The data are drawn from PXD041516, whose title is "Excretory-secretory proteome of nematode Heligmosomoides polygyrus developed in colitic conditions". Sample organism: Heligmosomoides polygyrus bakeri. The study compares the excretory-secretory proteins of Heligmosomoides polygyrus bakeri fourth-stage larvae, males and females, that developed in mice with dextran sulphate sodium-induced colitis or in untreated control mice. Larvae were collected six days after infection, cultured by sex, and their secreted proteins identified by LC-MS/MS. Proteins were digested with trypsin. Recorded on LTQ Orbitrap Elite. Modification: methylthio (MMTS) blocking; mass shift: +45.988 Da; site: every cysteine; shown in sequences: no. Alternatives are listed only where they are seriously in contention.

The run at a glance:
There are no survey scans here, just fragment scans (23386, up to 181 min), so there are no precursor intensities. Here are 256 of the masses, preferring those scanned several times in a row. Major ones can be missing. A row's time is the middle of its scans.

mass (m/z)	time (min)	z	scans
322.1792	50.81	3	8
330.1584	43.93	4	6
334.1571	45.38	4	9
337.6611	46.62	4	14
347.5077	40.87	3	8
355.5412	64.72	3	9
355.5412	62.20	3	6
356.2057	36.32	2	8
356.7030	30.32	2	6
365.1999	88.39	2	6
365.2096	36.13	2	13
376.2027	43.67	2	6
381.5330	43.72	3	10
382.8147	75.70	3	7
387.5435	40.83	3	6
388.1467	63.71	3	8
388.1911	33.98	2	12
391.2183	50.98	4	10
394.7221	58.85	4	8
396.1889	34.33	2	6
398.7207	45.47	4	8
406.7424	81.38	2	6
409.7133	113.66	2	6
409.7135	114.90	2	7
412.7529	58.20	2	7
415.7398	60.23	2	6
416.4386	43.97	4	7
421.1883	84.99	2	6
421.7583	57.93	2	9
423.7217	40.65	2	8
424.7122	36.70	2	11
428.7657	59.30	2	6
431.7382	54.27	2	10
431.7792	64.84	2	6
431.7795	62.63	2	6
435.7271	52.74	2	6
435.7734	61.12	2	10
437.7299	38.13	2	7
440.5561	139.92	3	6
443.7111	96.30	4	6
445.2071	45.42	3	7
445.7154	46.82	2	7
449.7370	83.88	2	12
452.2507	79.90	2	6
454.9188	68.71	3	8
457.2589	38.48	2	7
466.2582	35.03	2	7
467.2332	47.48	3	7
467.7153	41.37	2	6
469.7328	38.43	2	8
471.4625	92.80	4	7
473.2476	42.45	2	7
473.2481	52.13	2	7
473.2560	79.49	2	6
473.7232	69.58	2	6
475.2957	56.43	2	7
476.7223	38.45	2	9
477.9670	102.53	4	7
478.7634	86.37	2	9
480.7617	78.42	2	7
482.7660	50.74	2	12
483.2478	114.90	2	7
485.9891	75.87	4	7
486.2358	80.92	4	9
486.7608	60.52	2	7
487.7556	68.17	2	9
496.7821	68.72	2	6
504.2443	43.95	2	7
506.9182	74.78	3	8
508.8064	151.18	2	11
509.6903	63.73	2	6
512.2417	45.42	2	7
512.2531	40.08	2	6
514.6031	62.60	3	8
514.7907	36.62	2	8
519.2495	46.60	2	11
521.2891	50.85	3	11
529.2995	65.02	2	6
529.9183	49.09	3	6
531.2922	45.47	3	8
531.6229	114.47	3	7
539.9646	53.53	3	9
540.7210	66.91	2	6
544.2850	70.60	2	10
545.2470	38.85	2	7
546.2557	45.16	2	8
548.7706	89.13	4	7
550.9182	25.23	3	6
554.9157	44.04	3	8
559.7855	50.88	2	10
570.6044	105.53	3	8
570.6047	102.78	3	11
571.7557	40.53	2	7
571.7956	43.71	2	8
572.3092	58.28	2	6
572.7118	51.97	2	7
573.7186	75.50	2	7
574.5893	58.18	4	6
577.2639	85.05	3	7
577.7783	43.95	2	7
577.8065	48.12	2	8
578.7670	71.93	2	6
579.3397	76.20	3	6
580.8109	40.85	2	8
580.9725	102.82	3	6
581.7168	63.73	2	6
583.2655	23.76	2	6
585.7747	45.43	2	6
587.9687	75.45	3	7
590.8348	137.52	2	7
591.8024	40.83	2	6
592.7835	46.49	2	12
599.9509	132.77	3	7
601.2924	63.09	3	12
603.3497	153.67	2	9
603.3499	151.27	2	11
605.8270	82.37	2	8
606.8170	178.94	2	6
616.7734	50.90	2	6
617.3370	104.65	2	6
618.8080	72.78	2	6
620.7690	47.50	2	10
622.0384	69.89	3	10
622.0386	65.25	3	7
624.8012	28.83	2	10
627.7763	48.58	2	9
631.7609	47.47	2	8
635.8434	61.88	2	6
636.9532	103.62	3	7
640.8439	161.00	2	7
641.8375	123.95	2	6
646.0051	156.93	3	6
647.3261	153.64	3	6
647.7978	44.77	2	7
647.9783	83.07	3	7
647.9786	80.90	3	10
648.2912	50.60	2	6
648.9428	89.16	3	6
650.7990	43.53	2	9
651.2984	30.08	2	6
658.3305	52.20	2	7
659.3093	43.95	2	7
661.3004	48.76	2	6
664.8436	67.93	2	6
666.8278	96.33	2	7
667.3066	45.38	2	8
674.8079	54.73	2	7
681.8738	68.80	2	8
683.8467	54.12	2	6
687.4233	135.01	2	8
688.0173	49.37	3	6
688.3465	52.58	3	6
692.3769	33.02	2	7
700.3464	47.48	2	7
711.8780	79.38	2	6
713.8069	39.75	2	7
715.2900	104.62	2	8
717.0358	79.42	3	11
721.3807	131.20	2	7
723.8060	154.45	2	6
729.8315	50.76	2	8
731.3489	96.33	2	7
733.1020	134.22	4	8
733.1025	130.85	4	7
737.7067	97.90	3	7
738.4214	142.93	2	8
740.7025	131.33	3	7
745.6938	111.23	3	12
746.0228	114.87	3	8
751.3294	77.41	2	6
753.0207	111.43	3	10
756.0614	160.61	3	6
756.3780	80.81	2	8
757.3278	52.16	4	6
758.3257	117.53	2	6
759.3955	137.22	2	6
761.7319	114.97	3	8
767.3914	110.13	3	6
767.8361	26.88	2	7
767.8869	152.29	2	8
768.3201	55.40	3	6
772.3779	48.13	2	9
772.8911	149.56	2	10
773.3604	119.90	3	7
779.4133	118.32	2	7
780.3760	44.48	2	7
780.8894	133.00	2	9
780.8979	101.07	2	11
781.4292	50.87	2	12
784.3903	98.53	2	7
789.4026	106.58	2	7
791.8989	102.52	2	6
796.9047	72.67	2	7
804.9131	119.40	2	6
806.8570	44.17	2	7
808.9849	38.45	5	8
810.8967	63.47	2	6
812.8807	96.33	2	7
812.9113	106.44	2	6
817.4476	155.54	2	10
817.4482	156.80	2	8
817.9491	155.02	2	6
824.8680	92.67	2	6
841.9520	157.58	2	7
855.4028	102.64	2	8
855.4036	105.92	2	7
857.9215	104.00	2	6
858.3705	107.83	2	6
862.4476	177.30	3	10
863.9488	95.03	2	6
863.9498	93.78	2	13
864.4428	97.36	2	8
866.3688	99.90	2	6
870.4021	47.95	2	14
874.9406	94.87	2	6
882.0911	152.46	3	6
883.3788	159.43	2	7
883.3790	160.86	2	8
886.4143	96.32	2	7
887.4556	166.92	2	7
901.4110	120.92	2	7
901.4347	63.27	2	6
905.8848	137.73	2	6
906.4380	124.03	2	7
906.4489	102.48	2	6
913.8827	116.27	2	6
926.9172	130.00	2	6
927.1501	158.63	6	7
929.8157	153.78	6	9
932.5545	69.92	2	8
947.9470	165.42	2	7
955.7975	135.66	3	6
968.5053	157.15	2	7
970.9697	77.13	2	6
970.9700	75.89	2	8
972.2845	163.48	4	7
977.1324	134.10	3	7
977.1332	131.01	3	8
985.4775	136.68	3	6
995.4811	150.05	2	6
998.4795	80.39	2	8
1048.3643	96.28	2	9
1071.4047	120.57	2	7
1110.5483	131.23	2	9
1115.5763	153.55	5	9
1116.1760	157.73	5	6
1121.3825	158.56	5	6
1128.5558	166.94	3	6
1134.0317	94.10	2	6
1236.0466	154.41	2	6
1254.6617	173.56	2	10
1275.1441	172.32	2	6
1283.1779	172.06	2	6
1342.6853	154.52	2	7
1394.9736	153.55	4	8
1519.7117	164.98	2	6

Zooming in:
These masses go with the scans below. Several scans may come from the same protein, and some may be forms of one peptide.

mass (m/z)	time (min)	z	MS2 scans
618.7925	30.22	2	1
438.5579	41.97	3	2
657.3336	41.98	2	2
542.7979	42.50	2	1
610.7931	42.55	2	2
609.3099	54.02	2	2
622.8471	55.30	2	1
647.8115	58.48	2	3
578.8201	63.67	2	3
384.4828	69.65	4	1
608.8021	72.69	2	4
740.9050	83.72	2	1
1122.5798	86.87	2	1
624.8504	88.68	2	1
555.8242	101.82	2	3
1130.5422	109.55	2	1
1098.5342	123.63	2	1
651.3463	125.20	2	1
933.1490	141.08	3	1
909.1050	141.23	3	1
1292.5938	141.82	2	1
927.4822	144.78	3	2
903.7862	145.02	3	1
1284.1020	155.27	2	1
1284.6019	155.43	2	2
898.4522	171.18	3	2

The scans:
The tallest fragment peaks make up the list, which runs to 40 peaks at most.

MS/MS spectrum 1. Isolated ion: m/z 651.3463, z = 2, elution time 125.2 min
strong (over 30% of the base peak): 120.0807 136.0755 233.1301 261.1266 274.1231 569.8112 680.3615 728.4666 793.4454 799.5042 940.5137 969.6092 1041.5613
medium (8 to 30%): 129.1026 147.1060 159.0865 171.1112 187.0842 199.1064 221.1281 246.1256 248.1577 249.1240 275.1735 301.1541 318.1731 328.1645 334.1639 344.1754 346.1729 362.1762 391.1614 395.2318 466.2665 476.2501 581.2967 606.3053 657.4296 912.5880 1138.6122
Interpreted peaks: y2 +TK 248.1577; y3 +F 395.2318; y4 +A 466.2665; y5 +D 581.2967; y6 +V 680.3615; y7 +I 793.4454; y8 +F 940.5137; y9 +T 1041.5613; y10 +P 1138.6122; y10 2+ 569.8112; b2 +YP 261.1266; y1-H2O 129.1026; a2 233.1301; int PT-CO 171.1112; int PT 199.1064; int TF-CO 221.1281; int TF 249.1240; imm(F) 120.0807; imm(Y) 136.0755
Suggested sequence: YPTFIVDAFTK
Confidence in the match: 0.90
Close rivals: none in contention

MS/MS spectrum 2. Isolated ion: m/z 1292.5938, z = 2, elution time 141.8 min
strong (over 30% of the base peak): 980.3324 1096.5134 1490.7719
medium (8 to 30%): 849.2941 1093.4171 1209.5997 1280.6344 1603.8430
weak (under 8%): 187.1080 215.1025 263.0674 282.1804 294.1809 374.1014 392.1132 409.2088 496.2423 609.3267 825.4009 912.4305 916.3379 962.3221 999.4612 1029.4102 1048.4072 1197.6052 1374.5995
Interpreted peaks: y2 +FK 294.1809; y3 +D 409.2088; y4 +S 496.2423; y5 +L 609.3267; y7 +SE 825.4009; y8 +S 912.4305; y9 +S 999.4612; y10 +P 1096.5134; y11 +L 1209.5997; y12 +A 1280.6344; y14 +PI 1490.7719; y15 +L 1603.8430; b2 +DV 215.1025; b7 849.2941; b8 +M 980.3324; b9 +L 1093.4171; b12 +PIA 1374.5995; b8-CH4SO 916.3379; b8-H2O 962.3221; a2 187.1080; int DM[+15.9949] 263.0674; int PIA 282.1804; int EDM[+15.9949]-H2O 374.1014; int EDM[+15.9949] 392.1132
Suggested sequence: DVEDM[+15.9949]ENMLPIALPSSSELSDFK picked at isotope +1
Confidence in the match: 0.98
Close rivals: none in contention

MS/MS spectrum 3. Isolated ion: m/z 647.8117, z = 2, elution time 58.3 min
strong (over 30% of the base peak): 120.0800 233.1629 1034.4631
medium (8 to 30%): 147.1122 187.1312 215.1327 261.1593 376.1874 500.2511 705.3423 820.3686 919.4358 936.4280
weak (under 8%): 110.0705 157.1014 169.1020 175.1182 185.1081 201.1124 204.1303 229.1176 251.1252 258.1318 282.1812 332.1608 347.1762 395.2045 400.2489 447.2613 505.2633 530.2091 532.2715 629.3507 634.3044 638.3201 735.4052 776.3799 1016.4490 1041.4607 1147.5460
Interpreted peaks: y1 +K 147.1122; y4 +QTE 505.2633; y5 +E 634.3044; y6 +A 705.3423; y7 +D 820.3686; y8 +V 919.4358; y9 +D 1034.4631; y10 +I 1147.5460; b2 +FI 261.1593; b3 +D 376.1874; y9-H2O 1016.4490; a2 233.1629; int ID 229.1176; imm(F) 120.0800
Suggested sequence: FIDVDAEQTEK
Confidence in the match: 0.99
Close rivals: none in contention

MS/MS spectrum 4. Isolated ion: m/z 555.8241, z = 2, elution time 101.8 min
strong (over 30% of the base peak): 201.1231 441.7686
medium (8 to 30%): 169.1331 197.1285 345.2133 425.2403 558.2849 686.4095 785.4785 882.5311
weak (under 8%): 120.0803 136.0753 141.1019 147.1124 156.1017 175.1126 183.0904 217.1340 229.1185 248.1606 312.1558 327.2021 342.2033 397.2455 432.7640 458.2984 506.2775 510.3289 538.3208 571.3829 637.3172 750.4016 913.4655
Interpreted peaks: y1 +K 147.1124; y2 +T 248.1606; y3 +P 345.2133; y4 +L 458.2984; y5 +L 571.3829; y6 +D 686.4095; y7 +V 785.4785; y8 +P 882.5311; y8 2+ 441.7686; b2 +DI 229.1185; b4 +PV 425.2403; y3-H2O 327.2021; y8-H2O 2+ 432.7640; a2 201.1231; a4 397.2455; int PV-CO 169.1331; int PV 197.1285; int PVD 312.1558; int DLL 342.2033; int PVDLL 538.3208
Suggested sequence: DIPVDLLPTK
Confidence in the match: 0.99
Close rivals: none in contention

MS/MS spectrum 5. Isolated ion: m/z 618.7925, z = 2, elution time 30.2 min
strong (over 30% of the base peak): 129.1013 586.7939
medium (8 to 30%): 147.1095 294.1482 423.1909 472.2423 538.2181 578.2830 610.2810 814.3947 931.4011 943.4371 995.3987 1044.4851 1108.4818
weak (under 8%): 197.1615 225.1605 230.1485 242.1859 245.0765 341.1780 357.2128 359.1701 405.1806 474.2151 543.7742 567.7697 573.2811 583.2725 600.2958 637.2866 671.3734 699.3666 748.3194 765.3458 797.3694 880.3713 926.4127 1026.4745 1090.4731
Interpreted peaks: y2 +M[+15.9949]K 294.1482; y3 +E 423.1909; y4 +D 538.2181; y5 +V 637.2866; y6 +Q 765.3458; y7 +D 880.3713; y8 +D 995.3987; y9 +L 1108.4818; b2 +KL 242.1859; b3 +D 357.2128; b4 +D 472.2423; b5 +Q 600.2958; b6 +V 699.3666; b7 +D 814.3947; b8 +E 943.4371; b9 +M[+15.9949] 1090.4731; y1-H2O 129.1013; y2-CH4SO 230.1485; y3-H2O 405.1806; y6-NH3 748.3194; y8-CH4SO 931.4011; y9-CH4SO 1044.4851; b2-NH3 225.1605; b5-NH3 583.2725; b6-H2O 2+ 341.1780; b7-NH3 797.3694; b8-NH3 926.4127; b9-CH4SO 1026.4745; a6 671.3734; p-CH4SO 2+ 586.7939; p-NH3 2+ 610.2810; int DE 245.0765
Suggested sequence: KLDDQVDEM[+15.9949]K
Confidence in the match: 0.99
Close rivals: none in contention

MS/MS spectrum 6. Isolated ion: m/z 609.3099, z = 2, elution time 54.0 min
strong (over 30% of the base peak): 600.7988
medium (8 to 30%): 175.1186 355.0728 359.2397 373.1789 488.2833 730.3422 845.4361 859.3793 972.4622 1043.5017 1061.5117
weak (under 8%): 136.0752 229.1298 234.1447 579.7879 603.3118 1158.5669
Interpreted peaks: y1 +R 175.1186; y3 +IA 359.2397; y4 +E 488.2833; y5 +D 603.3118; y7 +LE 845.4361; y9 +TD 1061.5117; b3 +RTD 373.1789; b6 +LED 730.3422; b7 +E 859.3793; b8 +I 972.4622; b9 +A 1043.5017; y2-NH3 229.1298; p-NH3 2+ 600.7988
Suggested sequence: RTDLEDEIAR
Confidence in the match: 0.99
Close rivals: none in contention

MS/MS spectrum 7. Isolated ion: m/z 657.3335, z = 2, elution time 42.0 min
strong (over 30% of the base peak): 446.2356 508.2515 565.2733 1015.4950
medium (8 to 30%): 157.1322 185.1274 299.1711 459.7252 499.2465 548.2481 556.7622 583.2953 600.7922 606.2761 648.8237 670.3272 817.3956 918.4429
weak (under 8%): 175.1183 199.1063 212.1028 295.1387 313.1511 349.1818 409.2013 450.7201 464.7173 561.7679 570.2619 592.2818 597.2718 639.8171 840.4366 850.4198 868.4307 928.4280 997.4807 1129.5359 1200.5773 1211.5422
Interpreted peaks: y1 +R 175.1183; y3 +SS 349.1818; y4 +P 446.2356; y5 +H 583.2953; y6 +S 670.3272; y7 +F 817.3956; y7 2+ 409.2013; y8 +T 918.4429; y8 2+ 459.7252; y9 +P 1015.4950; y9 2+ 508.2515; y10 +N 1129.5359; y10 2+ 565.2733; y11 +A 1200.5773; y11 2+ 600.7922; b2 +LA 185.1274; b3 +N 299.1711; b8 868.4307; y8-H2O 2+ 450.7201; y9-H2O 997.4807; y9-H2O 2+ 499.2465; y10-NH3 2+ 556.7622; y11-NH3 2+ 592.2818; b8-H2O 850.4198; b11-NH3 2+ 561.7679; a2 157.1322; a8 840.4366; p-NH3 2+ 648.8237; int PT 199.1063; int NP 212.1028; int NPT-H2O 295.1387; int NPT 313.1511
Suggested sequence: LANPTFSHPSSR
Confidence in the match: 0.99
Close rivals: none in contention

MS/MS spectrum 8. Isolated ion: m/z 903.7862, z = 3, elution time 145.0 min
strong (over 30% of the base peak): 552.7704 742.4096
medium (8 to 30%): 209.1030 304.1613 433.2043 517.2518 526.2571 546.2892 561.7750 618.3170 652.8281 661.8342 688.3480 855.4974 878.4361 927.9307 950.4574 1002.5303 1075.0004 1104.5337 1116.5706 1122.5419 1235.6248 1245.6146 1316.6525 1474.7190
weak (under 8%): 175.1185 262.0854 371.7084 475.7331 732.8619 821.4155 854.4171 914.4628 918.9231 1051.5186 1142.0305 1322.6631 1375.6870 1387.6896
Interpreted peaks: y1 +R 175.1185; y2 +E 304.1613; y3 +E 433.2043; y4 +L 546.2892; y6 +PV 742.4096; y6 2+ 371.7084; y7 +I 855.4974; y8 +M[+15.9949] 1002.5303; y9 +N 1116.5706; y10 +E 1245.6146; y11 +A 1316.6525; y12 +A 1387.6896; y13 +S 1474.7190; b2 +AH 209.1030; b8 821.4155; b9 +E 950.4574; b9 2+ 475.7331; b10 2+ +T 526.2571; b11 +A 1122.5419; b11 2+ 561.7750; b12 +L 1235.6248; b12 2+ 618.3170; b13 +S 1322.6631; b13 2+ 661.8342; b17 2+ 854.4171; b18 2+ +M[+15.9949] 927.9307; b10-H2O 2+ 517.2518; b11-H2O 1104.5337; b11-H2O 2+ 552.7704; b13-H2O 2+ 652.8281; b14-H2O 1375.6870; b14-H2O 2+ 688.3480; b18-H2O 2+ 918.9231; int NM[+15.9949] 262.0854
Suggested sequence: AHPSVESLETALSAAENM[+15.9949]IPVLEER
Confidence in the match: 0.99
Close rivals: none in contention

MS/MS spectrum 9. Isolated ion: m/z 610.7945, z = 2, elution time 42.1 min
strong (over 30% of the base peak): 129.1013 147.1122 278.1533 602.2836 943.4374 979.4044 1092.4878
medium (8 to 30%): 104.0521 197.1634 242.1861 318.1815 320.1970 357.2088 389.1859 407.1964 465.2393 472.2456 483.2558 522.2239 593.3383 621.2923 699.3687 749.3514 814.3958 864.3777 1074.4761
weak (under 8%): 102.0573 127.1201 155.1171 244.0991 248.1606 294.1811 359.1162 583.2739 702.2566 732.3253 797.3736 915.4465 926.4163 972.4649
Relative to scan 5, the neutral mass is about 16.00 Da lighter. Shared peaks include that scan's b2, b4, b6, b7 and b8. Moved by the same mass: scan 5's b9 to 1074.4761, y2 to 278.1533, y3 to 407.1964, y4 to 522.2239, y5 to 621.2923.
Interpreted peaks: y1 +K 147.1122; y2 +M 278.1533; y3 +E 407.1964; y4 +D 522.2239; y5 +V 621.2923; y6 +Q 749.3514; y7 +D 864.3777; y8 +D 979.4044; y9 +L 1092.4878; b2 +KL 242.1861; b4 +DD 472.2456; b6 +QV 699.3687; b7 +D 814.3958; b8 +E 943.4374; b9 +M 1074.4761; y1-H2O 129.1013; y3-H2O 389.1859; y6-NH3 732.3253; b5-NH3 583.2739; b7-NH3 797.3736; b8-NH3 926.4163; a8 915.4465; p-NH3 2+ 602.2836; imm(M) 104.0521
Suggested sequence: KLDDQVDEMK
Confidence in the match: 0.99
Close rivals: none in contention

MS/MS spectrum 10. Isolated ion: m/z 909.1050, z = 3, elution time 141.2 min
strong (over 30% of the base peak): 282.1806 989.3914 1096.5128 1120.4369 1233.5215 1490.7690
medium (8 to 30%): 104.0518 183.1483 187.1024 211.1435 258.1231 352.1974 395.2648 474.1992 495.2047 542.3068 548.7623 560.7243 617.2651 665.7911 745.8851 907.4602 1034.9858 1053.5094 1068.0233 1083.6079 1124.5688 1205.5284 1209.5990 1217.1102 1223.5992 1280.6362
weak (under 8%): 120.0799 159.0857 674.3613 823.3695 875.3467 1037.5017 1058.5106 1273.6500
Interpreted peaks: y10 1096.5128; y10 2+ 548.7623; y11 +L 1209.5990; y12 +A 1280.6362; y14 +PI 1490.7690; y14 2+ 745.8851; b7 875.3467; b8 +N 989.3914; b8 2+ 495.2047; b9 +M 1120.4369; b9 2+ 560.7243; b10 +L 1233.5215; b10 2+ 617.2651; b11 2+ +P 665.7911; a10 1205.5284; int LP-CO 183.1483; int LP 211.1435; int PIA 282.1806; int LPIA 395.2648; imm(M) 104.0518; imm(F) 120.0799
Suggested sequence: RDVEDMENMLPIALPSSSELSDFK picked at isotope +2
Confidence in the match: 0.90
Close rivals: none in contention

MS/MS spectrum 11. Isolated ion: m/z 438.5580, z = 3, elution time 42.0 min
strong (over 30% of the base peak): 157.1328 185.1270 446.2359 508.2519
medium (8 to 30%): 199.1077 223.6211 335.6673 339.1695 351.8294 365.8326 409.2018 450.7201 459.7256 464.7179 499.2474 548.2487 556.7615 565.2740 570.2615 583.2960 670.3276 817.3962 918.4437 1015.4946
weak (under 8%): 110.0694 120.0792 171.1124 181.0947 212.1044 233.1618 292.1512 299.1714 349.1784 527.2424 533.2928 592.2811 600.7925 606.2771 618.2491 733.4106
The same neutral mass as scan 7, in a different charge state and at about the same time. Shared peaks include scan 7's y7, y7 2+, y8, y8 2+, y9, y9 2+, y10 2+ and y11 2+.
Interpreted peaks: y4 446.2359; y4 2+ 223.6211; y5 +H 583.2960; y5 2+ 292.1512; y6 +S 670.3276; y6 2+ 335.6673; y7 +F 817.3962; y7 2+ 409.2018; y8 +T 918.4437; y8 2+ 459.7256; y9 +P 1015.4946; y9 2+ 508.2519; y9 3+ 339.1695; y10 2+ +N 565.2740; y11 2+ +A 600.7925; b2 +LA 185.1270; b3 +N 299.1714; y8-H2O 2+ 450.7201; y9-H2O 2+ 499.2474; y10-NH3 2+ 556.7615; y11-NH3 2+ 592.2811; a2 157.1328; int PT-CO 171.1124; int PT 199.1077; int NP 212.1044; imm(H) 110.0694; imm(F) 120.0792
Suggested sequence: LANPTFSHPSSR
Confidence in the match: 0.99
Close rivals: none in contention

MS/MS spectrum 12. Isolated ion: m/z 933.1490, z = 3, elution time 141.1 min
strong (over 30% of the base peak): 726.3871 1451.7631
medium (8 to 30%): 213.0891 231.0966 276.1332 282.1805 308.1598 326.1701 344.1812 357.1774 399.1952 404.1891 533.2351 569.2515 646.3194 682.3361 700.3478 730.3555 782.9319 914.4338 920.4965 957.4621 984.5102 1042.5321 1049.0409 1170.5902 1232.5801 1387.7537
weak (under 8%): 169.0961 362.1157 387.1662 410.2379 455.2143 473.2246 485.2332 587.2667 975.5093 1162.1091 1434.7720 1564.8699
Interpreted peaks: y3 +HDK 399.1952; y6 +AM[+15.9949]L 730.3555; y9 +AQL 1042.5321; y10 +Q 1170.5902; y13 +PAL 1451.7631; y13 2+ 726.3871; y14 2+ +I 782.9319; y16 2+ +FQ 920.4965; y17 2+ +Q 984.5102; y18 2+ +E 1049.0409; b2 +ET 231.0966; b3 +I 344.1812; b4 +E 473.2246; b5 +N 587.2667; b6 +I 700.3478; b8 +EQ 957.4621; b10 +FQ 1232.5801; y17-H2O 2+ 975.5093; b2-H2O 213.0891; b3-H2O 326.1701; b4-H2O 455.2143; b5-H2O 569.2515; b6-H2O 682.3361; int PA 169.0961; int QF 276.1332; int IPA 282.1805; int IEN 357.1774; int QFQ 404.1891; int QIPA 410.2379; int NIEQ 485.2332; int EQFQ 533.2351
Suggested sequence: ETIENIEQFQIPALQAQLAM[+15.9949]LHDK picked at isotope +1
Confidence in the match: 0.99
Close rivals: none in contention

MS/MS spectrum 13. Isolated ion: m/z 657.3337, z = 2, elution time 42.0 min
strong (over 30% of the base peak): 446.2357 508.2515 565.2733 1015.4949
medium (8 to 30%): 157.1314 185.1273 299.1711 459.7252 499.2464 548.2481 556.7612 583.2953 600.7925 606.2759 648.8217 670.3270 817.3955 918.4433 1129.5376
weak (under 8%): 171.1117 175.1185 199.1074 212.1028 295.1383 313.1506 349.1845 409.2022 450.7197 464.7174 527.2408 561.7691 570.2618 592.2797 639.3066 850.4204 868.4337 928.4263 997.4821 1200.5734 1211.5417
Same precursor as scan 7 and at about the same time. The peaks in common include scan 7's y8, y8 2+, y9, y9 2+, y10, y10 2+, y11 and y11 2+.
Interpreted peaks: y1 +R 175.1185; y3 +SS 349.1845; y4 +P 446.2357; y5 +H 583.2953; y6 +S 670.3270; y7 +F 817.3955; y7 2+ 409.2022; y8 +T 918.4433; y8 2+ 459.7252; y9 +P 1015.4949; y9 2+ 508.2515; y10 +N 1129.5376; y10 2+ 565.2733; y11 +A 1200.5734; y11 2+ 600.7925; b2 +LA 185.1273; b3 +N 299.1711; b8 868.4337; y8-H2O 2+ 450.7197; y9-H2O 997.4821; y9-H2O 2+ 499.2464; y10-NH3 2+ 556.7612; y11-NH3 2+ 592.2797; b8-H2O 850.4204; b11-NH3 2+ 561.7691; a2 157.1314; p-NH3 2+ 648.8217; int PT-CO 171.1117; int PT 199.1074; int NP 212.1028; int NPT-H2O 295.1383; int NPT 313.1506
Suggested sequence: LANPTFSHPSSR
Confidence in the match: 0.99
Close rivals: none in contention

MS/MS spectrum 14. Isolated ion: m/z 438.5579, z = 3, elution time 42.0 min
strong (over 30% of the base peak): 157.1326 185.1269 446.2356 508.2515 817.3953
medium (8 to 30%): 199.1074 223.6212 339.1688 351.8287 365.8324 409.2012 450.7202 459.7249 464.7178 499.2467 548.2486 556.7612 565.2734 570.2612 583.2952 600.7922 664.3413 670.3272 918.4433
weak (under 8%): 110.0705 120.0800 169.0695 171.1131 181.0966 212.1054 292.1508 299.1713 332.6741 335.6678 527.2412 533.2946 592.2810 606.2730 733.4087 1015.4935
The same precursor as scan 11 and at about the same time. The peaks in common include scan 11's y7 2+, y8, y8 2+, y9, y9 2+, y9 3+, y10 2+ and y11 2+.
Interpreted peaks: y4 446.2356; y4 2+ 223.6212; y5 +H 583.2952; y5 2+ 292.1508; y6 +S 670.3272; y6 2+ 335.6678; y7 +F 817.3953; y7 2+ 409.2012; y8 +T 918.4433; y8 2+ 459.7249; y9 +P 1015.4935; y9 2+ 508.2515; y9 3+ 339.1688; y10 2+ +N 565.2734; y11 2+ +A 600.7922; b2 +LA 185.1269; b3 +N 299.1713; y8-H2O 2+ 450.7202; y9-H2O 2+ 499.2467; y10-NH3 2+ 556.7612; y11-NH3 2+ 592.2810; a2 157.1326; int PT-CO 171.1131; int PT-H2O 181.0966; int PT 199.1074; imm(H) 110.0705; imm(F) 120.0800
Suggested sequence: LANPTFSHPSSR
Confidence in the match: 0.99
Close rivals: none in contention

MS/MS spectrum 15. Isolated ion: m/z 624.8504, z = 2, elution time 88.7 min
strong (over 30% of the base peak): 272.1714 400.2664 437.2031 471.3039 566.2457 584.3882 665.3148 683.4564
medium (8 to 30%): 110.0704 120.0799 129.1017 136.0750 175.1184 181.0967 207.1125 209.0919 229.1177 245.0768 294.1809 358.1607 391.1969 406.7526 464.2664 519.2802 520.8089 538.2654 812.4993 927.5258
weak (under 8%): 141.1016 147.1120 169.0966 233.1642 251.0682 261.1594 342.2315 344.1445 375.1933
Interpreted peaks: y1 +R 175.1184; y2 +P 272.1714; y3 +K 400.2664; y4 +A 471.3039; y5 +L 584.3882; y6 +V 683.4564; y6 2+ 342.2315; y7 +E 812.4993; y7 2+ 406.7526; y8 +D 927.5258; y8 2+ 464.2664; y9 2+ +L 520.8089; b2 +[-17.0265]-QP 209.0919; b4 +LD 437.2031; b5 +E 566.2457; b6 +V 665.3148; a2 181.0967; a3 294.1809; int LD 229.1177; int DE 245.0768; int DEV 344.1445; int LDE 358.1607
Suggested sequence: [-17.0265]-QPLDEVLAKPR
Confidence in the match: 0.99
Close rivals: none in contention

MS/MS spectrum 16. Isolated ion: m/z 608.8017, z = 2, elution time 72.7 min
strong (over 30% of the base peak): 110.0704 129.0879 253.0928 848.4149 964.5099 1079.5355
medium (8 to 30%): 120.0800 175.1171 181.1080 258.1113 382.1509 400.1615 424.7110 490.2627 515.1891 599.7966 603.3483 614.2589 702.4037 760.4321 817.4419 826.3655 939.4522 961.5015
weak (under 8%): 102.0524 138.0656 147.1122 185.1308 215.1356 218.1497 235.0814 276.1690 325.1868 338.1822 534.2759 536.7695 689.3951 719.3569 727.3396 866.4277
Interpreted peaks: y1 +R 175.1171; y4 +SVE 490.2627; y5 +I 603.3483; y7 +DV 817.4419; y8 +F 964.5099; y9 +D 1079.5355; b2 +HD 253.0928; b3 +F 400.1615; b4 +D 515.1891; b5 +V 614.2589; b6 +I 727.3396; b2-H2O 235.0814; b3-H2O 382.1509; p-H2O 2+ 599.7966; imm(H) 110.0704; imm(F) 120.0800
Suggested sequence: HDFDVISVER
Confidence in the match: 0.99
Close rivals: none in contention

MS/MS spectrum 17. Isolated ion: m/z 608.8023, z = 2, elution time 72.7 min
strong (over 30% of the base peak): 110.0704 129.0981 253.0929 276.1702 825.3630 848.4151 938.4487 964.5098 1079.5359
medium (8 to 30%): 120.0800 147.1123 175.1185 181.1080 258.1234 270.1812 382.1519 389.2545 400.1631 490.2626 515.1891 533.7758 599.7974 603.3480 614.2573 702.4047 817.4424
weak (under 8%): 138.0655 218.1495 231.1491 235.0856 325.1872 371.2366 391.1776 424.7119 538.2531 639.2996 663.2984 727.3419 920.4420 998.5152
The same precursor as scan 16 and at about the same time. The peaks in common include that scan's b5, b6, y1, y4, y5, y7, y8 and y9.
Interpreted peaks: y1 +R 175.1185; y4 +SVE 490.2626; y5 +I 603.3480; y7 +DV 817.4424; y8 +F 964.5098; y9 +D 1079.5359; b2 +HD 253.0929; b3 +F 400.1631; b4 +D 515.1891; b5 +V 614.2573; b6 +I 727.3419; b2-H2O 235.0856; b3-H2O 382.1519; p-H2O 2+ 599.7974; imm(H) 110.0704; imm(F) 120.0800
Suggested sequence: HDFDVISVER
Confidence in the match: 0.99
Close rivals: none in contention

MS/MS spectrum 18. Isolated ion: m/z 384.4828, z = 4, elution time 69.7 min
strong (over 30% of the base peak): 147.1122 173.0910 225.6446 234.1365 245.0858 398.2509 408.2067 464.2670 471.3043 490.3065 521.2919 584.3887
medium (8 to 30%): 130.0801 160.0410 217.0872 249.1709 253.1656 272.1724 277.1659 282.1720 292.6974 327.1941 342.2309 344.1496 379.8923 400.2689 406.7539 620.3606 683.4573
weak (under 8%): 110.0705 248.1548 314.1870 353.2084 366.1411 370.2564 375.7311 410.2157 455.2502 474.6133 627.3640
Relative to scan 15, this peptide measures about 286.22 Da heavier. Shared peaks include that scan's y2, y3, y4, y5, y6, y6 2+, y7 2+ and y8 2+.
Interpreted peaks: y2 +PR 272.1724; y3 +K 400.2689; y4 +A 471.3043; y5 +L 584.3887; y5 2+ 292.6974; y6 +V 683.4573; y6 2+ 342.2309; y7 2+ +E 406.7539; y8 2+ +D 464.2670; y10 3+ +PL 379.8923; y12 3+ +RQ 474.6133; b3 +LRQ 398.2509; b4 2+ +P 248.1548; b2-NH3 253.1656; b6-H2O 2+ 353.2084; a3 370.2564
Suggested sequence: LRQPLDEVLAKPR
Confidence in the match: 0.99
Close rivals: none in contention

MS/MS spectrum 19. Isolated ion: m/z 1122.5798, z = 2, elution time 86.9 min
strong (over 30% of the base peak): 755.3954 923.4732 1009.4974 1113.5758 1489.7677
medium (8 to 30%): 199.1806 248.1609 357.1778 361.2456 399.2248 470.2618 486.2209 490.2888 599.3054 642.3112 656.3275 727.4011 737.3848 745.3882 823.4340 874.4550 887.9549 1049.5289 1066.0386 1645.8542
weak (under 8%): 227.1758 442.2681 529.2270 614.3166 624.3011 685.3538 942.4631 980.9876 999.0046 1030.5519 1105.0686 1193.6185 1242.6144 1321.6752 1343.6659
Interpreted peaks: y2 +TK 248.1609; y3 +L 361.2456; y4 +E 490.2888; y8 874.4550; y9 +R 1030.5519; y10 +Y 1193.6185; y11 +Q 1321.6752; y13 +PA 1489.7677; y13 2+ 745.3882; y15 +GV 1645.8542; y15 2+ 823.4340; y16 2+ +E 887.9549; y18 2+ +DA 980.9876; y19 2+ +G 1009.4974; y20 2+ +L 1066.0386; b2 +LL 227.1758; b4 +GD 399.2248; b5 +A 470.2618; b6 +E 599.3054; b7 +G 656.3275; b8 +V 755.3954; b18 2+ 942.4631; b19 2+ +L 999.0046; b20 2+ +T 1049.5289; b8-H2O 737.3848; a2 199.1806; a5 442.2681; a8 727.4011; p-H2O 2+ 1113.5758; int LGDA 357.1778
Suggested sequence: LLGDAEGVPAQYRPSAEELTK
Confidence in the match: 0.99
Close rivals: none in contention

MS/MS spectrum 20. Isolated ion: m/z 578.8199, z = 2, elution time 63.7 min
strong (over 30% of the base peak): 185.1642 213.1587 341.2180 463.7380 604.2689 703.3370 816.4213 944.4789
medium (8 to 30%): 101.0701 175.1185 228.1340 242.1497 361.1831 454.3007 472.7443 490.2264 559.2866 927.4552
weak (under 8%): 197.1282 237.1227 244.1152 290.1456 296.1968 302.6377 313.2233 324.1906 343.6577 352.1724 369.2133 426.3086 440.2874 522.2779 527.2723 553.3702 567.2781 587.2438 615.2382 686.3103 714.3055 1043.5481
Interpreted peaks: y1 +R 175.1185; y2 +D 290.1456; y3 +A 361.1831; y4 +E 490.2264; y5 +N 604.2689; y5 2+ 302.6377; y6 +V 703.3370; y6 2+ 352.1724; y7 +L 816.4213; y8 +Q 944.4789; y8 2+ 472.7443; y9 +V 1043.5481; y9 2+ 522.2779; b2 +LV 213.1587; b3 +Q 341.2180; b4 +L 454.3007; b5 +V 553.3702; y5-NH3 587.2438; y6-NH3 686.3103; y6-NH3 2+ 343.6577; y8-NH3 927.4552; y8-H2O 2+ 463.7380; b3-NH3 324.1906; a2 185.1642; a3 313.2233; a4 426.3086; int VQ 228.1340; int QL 242.1497; int VQLV 440.2874; imm(Q) 101.0701
Suggested sequence: LVQLVNEADR
Confidence in the match: 0.99
Close rivals: none in contention

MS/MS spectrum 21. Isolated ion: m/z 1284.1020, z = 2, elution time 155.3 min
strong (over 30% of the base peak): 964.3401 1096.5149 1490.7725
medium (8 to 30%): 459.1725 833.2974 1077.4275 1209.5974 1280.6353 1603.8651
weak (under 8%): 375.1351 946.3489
Interpreted peaks: y10 1096.5149; y11 +L 1209.5974; y12 +A 1280.6353; y14 +PI 1490.7725; y15 +L 1603.8651; b4 459.1725; b7 +MEN 833.2974; b8 +M 964.3401; b9 +L 1077.4275; int MEN 375.1351
Suggested sequence: DVEDMENMLPIALPSSSELSDFK
Confidence in the match: 0.90
Close rivals: none in contention

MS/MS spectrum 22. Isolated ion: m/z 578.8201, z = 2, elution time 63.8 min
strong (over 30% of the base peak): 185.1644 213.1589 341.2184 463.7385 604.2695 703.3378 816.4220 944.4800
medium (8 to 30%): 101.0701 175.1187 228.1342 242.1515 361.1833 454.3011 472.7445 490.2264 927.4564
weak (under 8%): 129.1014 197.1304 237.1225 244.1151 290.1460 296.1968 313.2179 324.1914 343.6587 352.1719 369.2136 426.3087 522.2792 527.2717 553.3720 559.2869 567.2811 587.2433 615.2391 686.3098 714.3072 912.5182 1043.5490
Same precursor as scan 20 and at about the same time. Recurring here: that scan's y5, y6, y6 2+, y7, y8, y8 2+, y9 and y9 2+.
Interpreted peaks: y1 +R 175.1187; y2 +D 290.1460; y3 +A 361.1833; y4 +E 490.2264; y5 +N 604.2695; y6 +V 703.3378; y6 2+ 352.1719; y7 +L 816.4220; y8 +Q 944.4800; y8 2+ 472.7445; y9 +V 1043.5490; y9 2+ 522.2792; b2 +LV 213.1589; b3 +Q 341.2184; b4 +L 454.3011; b5 +V 553.3720; y5-NH3 587.2433; y6-NH3 686.3098; y6-NH3 2+ 343.6587; y8-NH3 927.4564; y8-H2O 2+ 463.7385; b3-NH3 324.1914; a2 185.1644; a4 426.3087; int VQ 228.1342; int QL 242.1515; imm(Q) 101.0701
Suggested sequence: LVQLVNEADR
Confidence in the match: 0.99
Close rivals: none in contention

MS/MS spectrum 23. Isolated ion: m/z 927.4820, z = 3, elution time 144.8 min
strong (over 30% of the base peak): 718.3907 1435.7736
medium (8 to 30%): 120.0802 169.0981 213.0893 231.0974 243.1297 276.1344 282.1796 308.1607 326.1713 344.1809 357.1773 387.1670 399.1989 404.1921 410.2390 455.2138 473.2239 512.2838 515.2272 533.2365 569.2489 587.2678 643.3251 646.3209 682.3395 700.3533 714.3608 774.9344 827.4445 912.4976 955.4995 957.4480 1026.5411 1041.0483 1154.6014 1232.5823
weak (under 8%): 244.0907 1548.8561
Interpreted peaks: y3 +HDK 399.1989; y4 +L 512.2838; y5 +M 643.3251; y6 +A 714.3608; y7 +L 827.4445; y8 +Q 955.4995; y9 +A 1026.5411; y10 +Q 1154.6014; y13 +PAL 1435.7736; y13 2+ 718.3907; y14 +I 1548.8561; y14 2+ 774.9344; y16 2+ +FQ 912.4976; y18 2+ +EQ 1041.0483; b2 +ET 231.0974; b3 +I 344.1809; b4 +E 473.2239; b5 +N 587.2678; b6 +I 700.3533; b8 +EQ 957.4480; b10 +FQ 1232.5823; b2-H2O 213.0893; b3-H2O 326.1713; b4-H2O 455.2138; b6-H2O 682.3395; int PA 169.0981; int EN 244.0907; int QF 276.1344; int IPA 282.1796; int IEN 357.1773; int QFQ 404.1921; int QIPA 410.2390; int EQFQ 533.2365; imm(F) 120.0802
Suggested sequence: ETIENIEQFQIPALQAQLAMLHDK
Confidence in the match: 0.99
Close rivals: none in contention

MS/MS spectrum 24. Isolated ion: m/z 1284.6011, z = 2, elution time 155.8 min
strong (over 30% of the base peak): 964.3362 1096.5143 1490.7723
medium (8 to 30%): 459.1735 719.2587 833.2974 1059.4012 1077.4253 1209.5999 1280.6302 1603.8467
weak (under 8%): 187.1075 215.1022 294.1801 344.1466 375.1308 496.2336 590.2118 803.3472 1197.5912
Interpreted peaks: y2 +FK 294.1801; y4 +SD 496.2336; y10 1096.5143; y11 +L 1209.5999; y12 +A 1280.6302; y14 +PI 1490.7723; y15 +L 1603.8467; b2 +DV 215.1022; b3 +E 344.1466; b4 +D 459.1735; b5 +M 590.2118; b6 +E 719.2587; b7 +N 833.2974; b8 +M 964.3362; b9 +L 1077.4253; b9-H2O 1059.4012; a2 187.1075; int MEN 375.1308
Suggested sequence: DVEDMENMLPIALPSSSELSDFK picked at isotope +1
Confidence in the match: 0.99
Close rivals: none in contention

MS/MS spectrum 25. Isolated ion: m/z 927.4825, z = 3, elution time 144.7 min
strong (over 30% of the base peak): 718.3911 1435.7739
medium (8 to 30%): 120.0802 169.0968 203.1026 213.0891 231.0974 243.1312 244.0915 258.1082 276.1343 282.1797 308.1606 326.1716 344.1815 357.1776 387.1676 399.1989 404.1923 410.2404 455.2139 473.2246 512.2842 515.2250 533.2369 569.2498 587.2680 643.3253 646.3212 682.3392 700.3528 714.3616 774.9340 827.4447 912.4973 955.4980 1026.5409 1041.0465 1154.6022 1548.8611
The same precursor as scan 23 and at about the same time. The peaks in common include that scan's y9, y10, y13, y13 2+, y14, y14 2+, y16 2+ and y18 2+.
Interpreted peaks: y3 +HDK 399.1989; y4 +L 512.2842; y5 +M 643.3253; y6 +A 714.3616; y7 +L 827.4447; y8 +Q 955.4980; y9 +A 1026.5409; y10 +Q 1154.6022; y13 +PAL 1435.7739; y13 2+ 718.3911; y14 +I 1548.8611; y14 2+ 774.9340; y16 2+ +FQ 912.4973; y18 2+ +EQ 1041.0465; b2 +ET 231.0974; b3 +I 344.1815; b4 +E 473.2246; b5 +N 587.2680; b6 +I 700.3528; b2-H2O 213.0891; b3-H2O 326.1716; b4-H2O 455.2139; b6-H2O 682.3392; a2 203.1026; int PA 169.0968; int EN 244.0915; int EQ 258.1082; int QF 276.1343; int IPA 282.1797; int IEN 357.1776; int QFQ 404.1923; int QIPA 410.2404; int EQFQ 533.2369; imm(F) 120.0802
Suggested sequence: ETIENIEQFQIPALQAQLAMLHDK
Confidence in the match: 0.99
Close rivals: none in contention

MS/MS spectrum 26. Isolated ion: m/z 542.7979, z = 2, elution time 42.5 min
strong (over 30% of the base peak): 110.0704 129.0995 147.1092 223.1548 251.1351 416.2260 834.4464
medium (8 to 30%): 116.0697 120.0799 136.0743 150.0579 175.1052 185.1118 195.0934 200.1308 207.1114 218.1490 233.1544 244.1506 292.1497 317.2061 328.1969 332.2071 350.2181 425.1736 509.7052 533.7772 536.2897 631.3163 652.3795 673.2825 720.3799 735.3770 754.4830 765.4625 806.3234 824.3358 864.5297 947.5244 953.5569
Interpreted peaks: y2 +AK 218.1490; y5 +GNF 536.2897; y8 +GAA 735.3770; y9 +V 834.4464; y10 +I 947.5244; b3 +HIV 350.2181; b8 720.3799; b3-H2O 332.2071; a2 223.1548; imm(H) 110.0704; imm(F) 120.0799
Suggested sequence: HIVGAAGNFAK
Confidence in the match: 0.99
Close rivals: none in contention

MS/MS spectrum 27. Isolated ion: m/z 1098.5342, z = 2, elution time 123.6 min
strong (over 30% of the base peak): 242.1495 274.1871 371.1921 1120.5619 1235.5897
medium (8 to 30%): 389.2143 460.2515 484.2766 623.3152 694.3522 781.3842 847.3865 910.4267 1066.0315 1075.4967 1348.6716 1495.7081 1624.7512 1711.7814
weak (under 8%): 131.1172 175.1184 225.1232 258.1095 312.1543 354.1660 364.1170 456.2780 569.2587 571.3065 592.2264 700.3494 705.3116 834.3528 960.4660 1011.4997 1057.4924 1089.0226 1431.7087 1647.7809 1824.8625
Interpreted peaks: y1 +R 175.1184; y2 +V 274.1871; y3 +D 389.2143; y4 +A 460.2515; y5 +Y 623.3152; y6 +A 694.3522; y7 +S 781.3842; y8 +E 910.4267; y10 +PL 1120.5619; y11 +D 1235.5897; y12 +L 1348.6716; y13 +M[+15.9949] 1495.7081; y14 +E 1624.7512; y15 +S 1711.7814; y16 +L 1824.8625; b2 +LQ 242.1495; b3 +E 371.1921; b4 +L 484.2766; b5 +S 571.3065; b6 +E 700.3494; b7 +M[+15.9949] 847.3865; b8 +L 960.4660; b9 +D 1075.4967; y13-CH4SO 1431.7087; y15-CH4SO 1647.7809; b2-NH3 225.1232; b3-NH3 354.1660; b9-CH4SO 1011.4997; b9-H2O 1057.4924; a4 456.2780; p-CH4SO 2+ 1066.0315; p-H2O 2+ 1089.0226; int QE 258.1095; int SEM[+15.9949] 364.1170
Suggested sequence: LQELSEM[+15.9949]LDPLESAYADVR picked at isotope +1
Confidence in the match: 0.99
Close rivals: none in contention

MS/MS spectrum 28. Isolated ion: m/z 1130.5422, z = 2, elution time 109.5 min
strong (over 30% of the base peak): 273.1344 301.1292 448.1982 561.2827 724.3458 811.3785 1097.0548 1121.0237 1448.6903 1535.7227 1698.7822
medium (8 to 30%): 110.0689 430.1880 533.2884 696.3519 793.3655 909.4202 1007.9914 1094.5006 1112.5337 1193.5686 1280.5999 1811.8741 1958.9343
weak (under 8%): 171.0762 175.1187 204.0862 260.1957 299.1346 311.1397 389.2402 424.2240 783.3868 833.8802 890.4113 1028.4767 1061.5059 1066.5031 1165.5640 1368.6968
Interpreted peaks: none made
Suggested sequence: none found

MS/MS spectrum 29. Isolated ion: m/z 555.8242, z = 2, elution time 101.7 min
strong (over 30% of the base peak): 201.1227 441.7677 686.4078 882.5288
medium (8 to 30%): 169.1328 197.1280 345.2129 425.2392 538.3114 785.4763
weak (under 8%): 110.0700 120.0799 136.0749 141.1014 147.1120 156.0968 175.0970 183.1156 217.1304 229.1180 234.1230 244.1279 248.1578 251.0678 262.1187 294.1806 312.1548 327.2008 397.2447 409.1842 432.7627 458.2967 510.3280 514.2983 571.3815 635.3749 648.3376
Same precursor as scan 4 and at about the same time. Recurring here: scan 4's y2, y3, y4, y5, y6, y7, y8 and y8 2+.
Interpreted peaks: y1 +K 147.1120; y2 +T 248.1578; y3 +P 345.2129; y4 +L 458.2967; y5 +L 571.3815; y6 +D 686.4078; y7 +V 785.4763; y8 +P 882.5288; y8 2+ 441.7677; b2 +DI 229.1180; b4 +PV 425.2392; y3-H2O 327.2008; y8-H2O 2+ 432.7627; a2 201.1227; a4 397.2447; int PV-CO 169.1328; int PV 197.1280; int PVD 312.1548; int PVDLLP 635.3749
Suggested sequence: DIPVDLLPTK
Confidence in the match: 0.99
Close rivals: none in contention

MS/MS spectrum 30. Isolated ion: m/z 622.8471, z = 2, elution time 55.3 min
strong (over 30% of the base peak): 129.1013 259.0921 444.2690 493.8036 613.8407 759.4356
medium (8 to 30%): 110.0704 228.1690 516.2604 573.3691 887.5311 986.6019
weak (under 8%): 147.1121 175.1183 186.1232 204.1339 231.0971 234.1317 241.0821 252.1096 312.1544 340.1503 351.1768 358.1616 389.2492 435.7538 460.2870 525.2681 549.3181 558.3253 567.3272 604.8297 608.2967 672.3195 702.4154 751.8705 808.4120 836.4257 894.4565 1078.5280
Interpreted peaks: y1 +R 175.1183; y3 +TL 389.2492; y4 +A 460.2870; y5 +L 573.3691; y6 +E 702.4154; y7 +G 759.4356; y8 +K 887.5311; y8 2+ 444.2690; y9 +V 986.6019; y9 2+ 493.8036; y10 2+ +E 558.3253; b2 +EE 259.0921; b3 +V 358.1616; b6 +KGE 672.3195; y8-NH3 2+ 435.7538; y10-H2O 2+ 549.3181; b2-H2O 241.0821; b3-H2O 340.1503; b5-H2O 525.2681; a2 231.0971; p-H2O 2+ 613.8407; int KG 186.1232; int VK 228.1690
Suggested sequence: EEVKGELATLR
Confidence in the match: 0.99
Close rivals: none in contention

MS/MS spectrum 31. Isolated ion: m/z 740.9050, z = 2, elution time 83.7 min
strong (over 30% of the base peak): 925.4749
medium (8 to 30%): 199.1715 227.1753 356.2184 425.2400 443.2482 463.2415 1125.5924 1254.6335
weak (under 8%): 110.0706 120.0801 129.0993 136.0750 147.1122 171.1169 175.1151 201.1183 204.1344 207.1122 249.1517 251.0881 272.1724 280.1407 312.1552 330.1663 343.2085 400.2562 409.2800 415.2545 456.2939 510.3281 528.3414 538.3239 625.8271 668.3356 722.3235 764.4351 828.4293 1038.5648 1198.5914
Interpreted peaks: y2 +PR 272.1724; y3 +A 343.2085; y4 +L 456.2939; y7 +QED 828.4293; y8 +P 925.4749; y8 2+ 463.2415; y9 +I 1038.5648; y10 +S 1125.5924; y11 +E 1254.6335; b2 +II 227.1753; b3 +E 356.2184; b4 +S 443.2482; b4-H2O 425.2400; b5-H2O 538.3239; a4 415.2545; int IES-H2O 312.1552; int IES 330.1663
Suggested sequence: IIESIPQEDLAPR
Confidence in the match: 0.99
Close rivals: none in contention

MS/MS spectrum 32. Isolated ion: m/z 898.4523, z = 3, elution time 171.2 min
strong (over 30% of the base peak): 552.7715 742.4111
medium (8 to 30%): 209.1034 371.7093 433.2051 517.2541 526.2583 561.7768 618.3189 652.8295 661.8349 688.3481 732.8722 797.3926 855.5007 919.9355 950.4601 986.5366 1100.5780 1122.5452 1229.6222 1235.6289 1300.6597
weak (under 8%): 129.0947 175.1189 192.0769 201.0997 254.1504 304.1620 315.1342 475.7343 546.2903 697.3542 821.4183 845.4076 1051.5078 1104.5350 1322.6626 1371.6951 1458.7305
Compared with scan 8, this peptide measures about 16.00 Da lighter. Shared peaks include scan 8's b13 2+, y1, y2, y3, y4, y6, y6 2+ and y7. Moved by the same mass, divided by the ion's charge: scan 8's b18 2+ to 919.9355, y8 to 986.5366, y9 to 1100.5780, y10 to 1229.6222, y11 to 1300.6597.
Interpreted peaks: y1 +R 175.1189; y2 +E 304.1620; y3 +E 433.2051; y4 +L 546.2903; y6 +PV 742.4111; y6 2+ 371.7093; y7 +I 855.5007; y8 +M 986.5366; y9 +N 1100.5780; y10 +E 1229.6222; y11 +A 1300.6597; y12 +A 1371.6951; y13 +S 1458.7305; b2 +AH 209.1034; b8 821.4183; b9 +E 950.4601; b9 2+ 475.7343; b10 +T 1051.5078; b10 2+ 526.2583; b11 +A 1122.5452; b11 2+ 561.7768; b12 +L 1235.6289; b12 2+ 618.3189; b13 +S 1322.6626; b13 2+ 661.8349; b14 2+ +A 697.3542; b15 2+ +A 732.8722; b16 2+ +E 797.3926; b18 2+ +NM 919.9355; b10-H2O 2+ 517.2541; b11-H2O 1104.5350; b11-H2O 2+ 552.7715; b13-H2O 2+ 652.8295; b14-H2O 2+ 688.3481; b17-H2O 2+ 845.4076
Suggested sequence: AHPSVESLETALSAAENMIPVLEER
Confidence in the match: 0.99
Close rivals: none in contention

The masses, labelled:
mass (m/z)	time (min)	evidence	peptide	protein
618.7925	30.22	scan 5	KLDDQVDEM[+15.9949]K	KASH domain-containing protein (A0A3P8AH06)
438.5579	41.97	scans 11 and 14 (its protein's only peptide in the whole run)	LANPTFSHPSSR	Rep_fac-A_C domain-containing protein (A0A183FGM4) (rests on one peptide)
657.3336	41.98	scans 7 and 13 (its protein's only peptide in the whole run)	LANPTFSHPSSR	Rep_fac-A_C domain-containing protein (A0A183FGM4) (rests on one peptide)
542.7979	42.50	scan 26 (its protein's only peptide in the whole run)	HIVGAAGNFAK	CX9C domain-containing protein (A0A3P7X3Z3) (rests on one peptide)
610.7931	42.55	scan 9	KLDDQVDEMK	KASH domain-containing protein (A0A3P8AH06)
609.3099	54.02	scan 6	RTDLEDEIAR	KASH domain-containing protein (A0A3P8AH06)
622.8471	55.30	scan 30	EEVKGELATLR	KASH domain-containing protein (A0A3P8AH06)
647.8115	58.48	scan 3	FIDVDAEQTEK	KASH domain-containing protein (A0A3P8AH06)
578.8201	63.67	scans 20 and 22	LVQLVNEADR	KASH domain-containing protein (A0A3P8AH06)
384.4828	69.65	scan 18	LRQPLDEVLAKPR	KASH domain-containing protein (A0A3P8AH06)
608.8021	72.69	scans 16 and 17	HDFDVISVER	KASH domain-containing protein (A0A3P8AH06)
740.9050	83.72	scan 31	IIESIPQEDLAPR	KASH domain-containing protein (A0A3P8AH06)
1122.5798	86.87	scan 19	LLGDAEGVPAQYRPSAEELTK	KASH domain-containing protein (A0A3P8AH06)
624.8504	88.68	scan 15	[-17.0265]-QPLDEVLAKPR	KASH domain-containing protein (A0A3P8AH06)
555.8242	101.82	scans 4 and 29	DIPVDLLPTK	KASH domain-containing protein (A0A3P8AH06)
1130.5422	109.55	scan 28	unknown	-
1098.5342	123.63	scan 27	LQELSEM[+15.9949]LDPLESAYADVR picked at isotope +1	KASH domain-containing protein (A0A3P8AH06)
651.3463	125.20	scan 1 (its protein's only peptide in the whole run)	YPTFIVDAFTK	Phenazine biosynthesis-like domain-containing protein 1 (A0A183G6Z6) (rests on one peptide)
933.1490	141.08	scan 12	ETIENIEQFQIPALQAQLAM[+15.9949]LHDK picked at isotope +1	KASH domain-containing protein (A0A3P8AH06)
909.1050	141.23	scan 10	RDVEDMENMLPIALPSSSELSDFK picked at isotope +2	KASH domain-containing protein (A0A3P8AH06)
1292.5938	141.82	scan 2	DVEDM[+15.9949]ENMLPIALPSSSELSDFK picked at isotope +1	KASH domain-containing protein (A0A3P8AH06)
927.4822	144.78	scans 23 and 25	ETIENIEQFQIPALQAQLAMLHDK	KASH domain-containing protein (A0A3P8AH06)
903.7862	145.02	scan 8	AHPSVESLETALSAAENM[+15.9949]IPVLEER	KASH domain-containing protein (A0A3P8AH06)
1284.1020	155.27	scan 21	DVEDMENMLPIALPSSSELSDFK	KASH domain-containing protein (A0A3P8AH06)
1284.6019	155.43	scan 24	DVEDMENMLPIALPSSSELSDFK picked at isotope +1	KASH domain-containing protein (A0A3P8AH06)
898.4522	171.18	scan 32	AHPSVESLETALSAAENMIPVLEER	KASH domain-containing protein (A0A3P8AH06)

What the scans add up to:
- Scans 2, 3, 4, 5, 6, 8, 9, 10, 12, 15, 16, 17, 18, 19, 20, 21, 22, 23, 24, 25, 27, 29, 30, 31 and 32: 16 peptides of KASH domain-containing protein (HPBE_LOCUS4197, A0A3P8AH06). These scans cover residues 31-54, 70-79, 92-101, 146-158, 170-180, 220-229, 247-277, 292-316, 337-349, 357-366, 379-408 and 452-475 of its 1528 residues.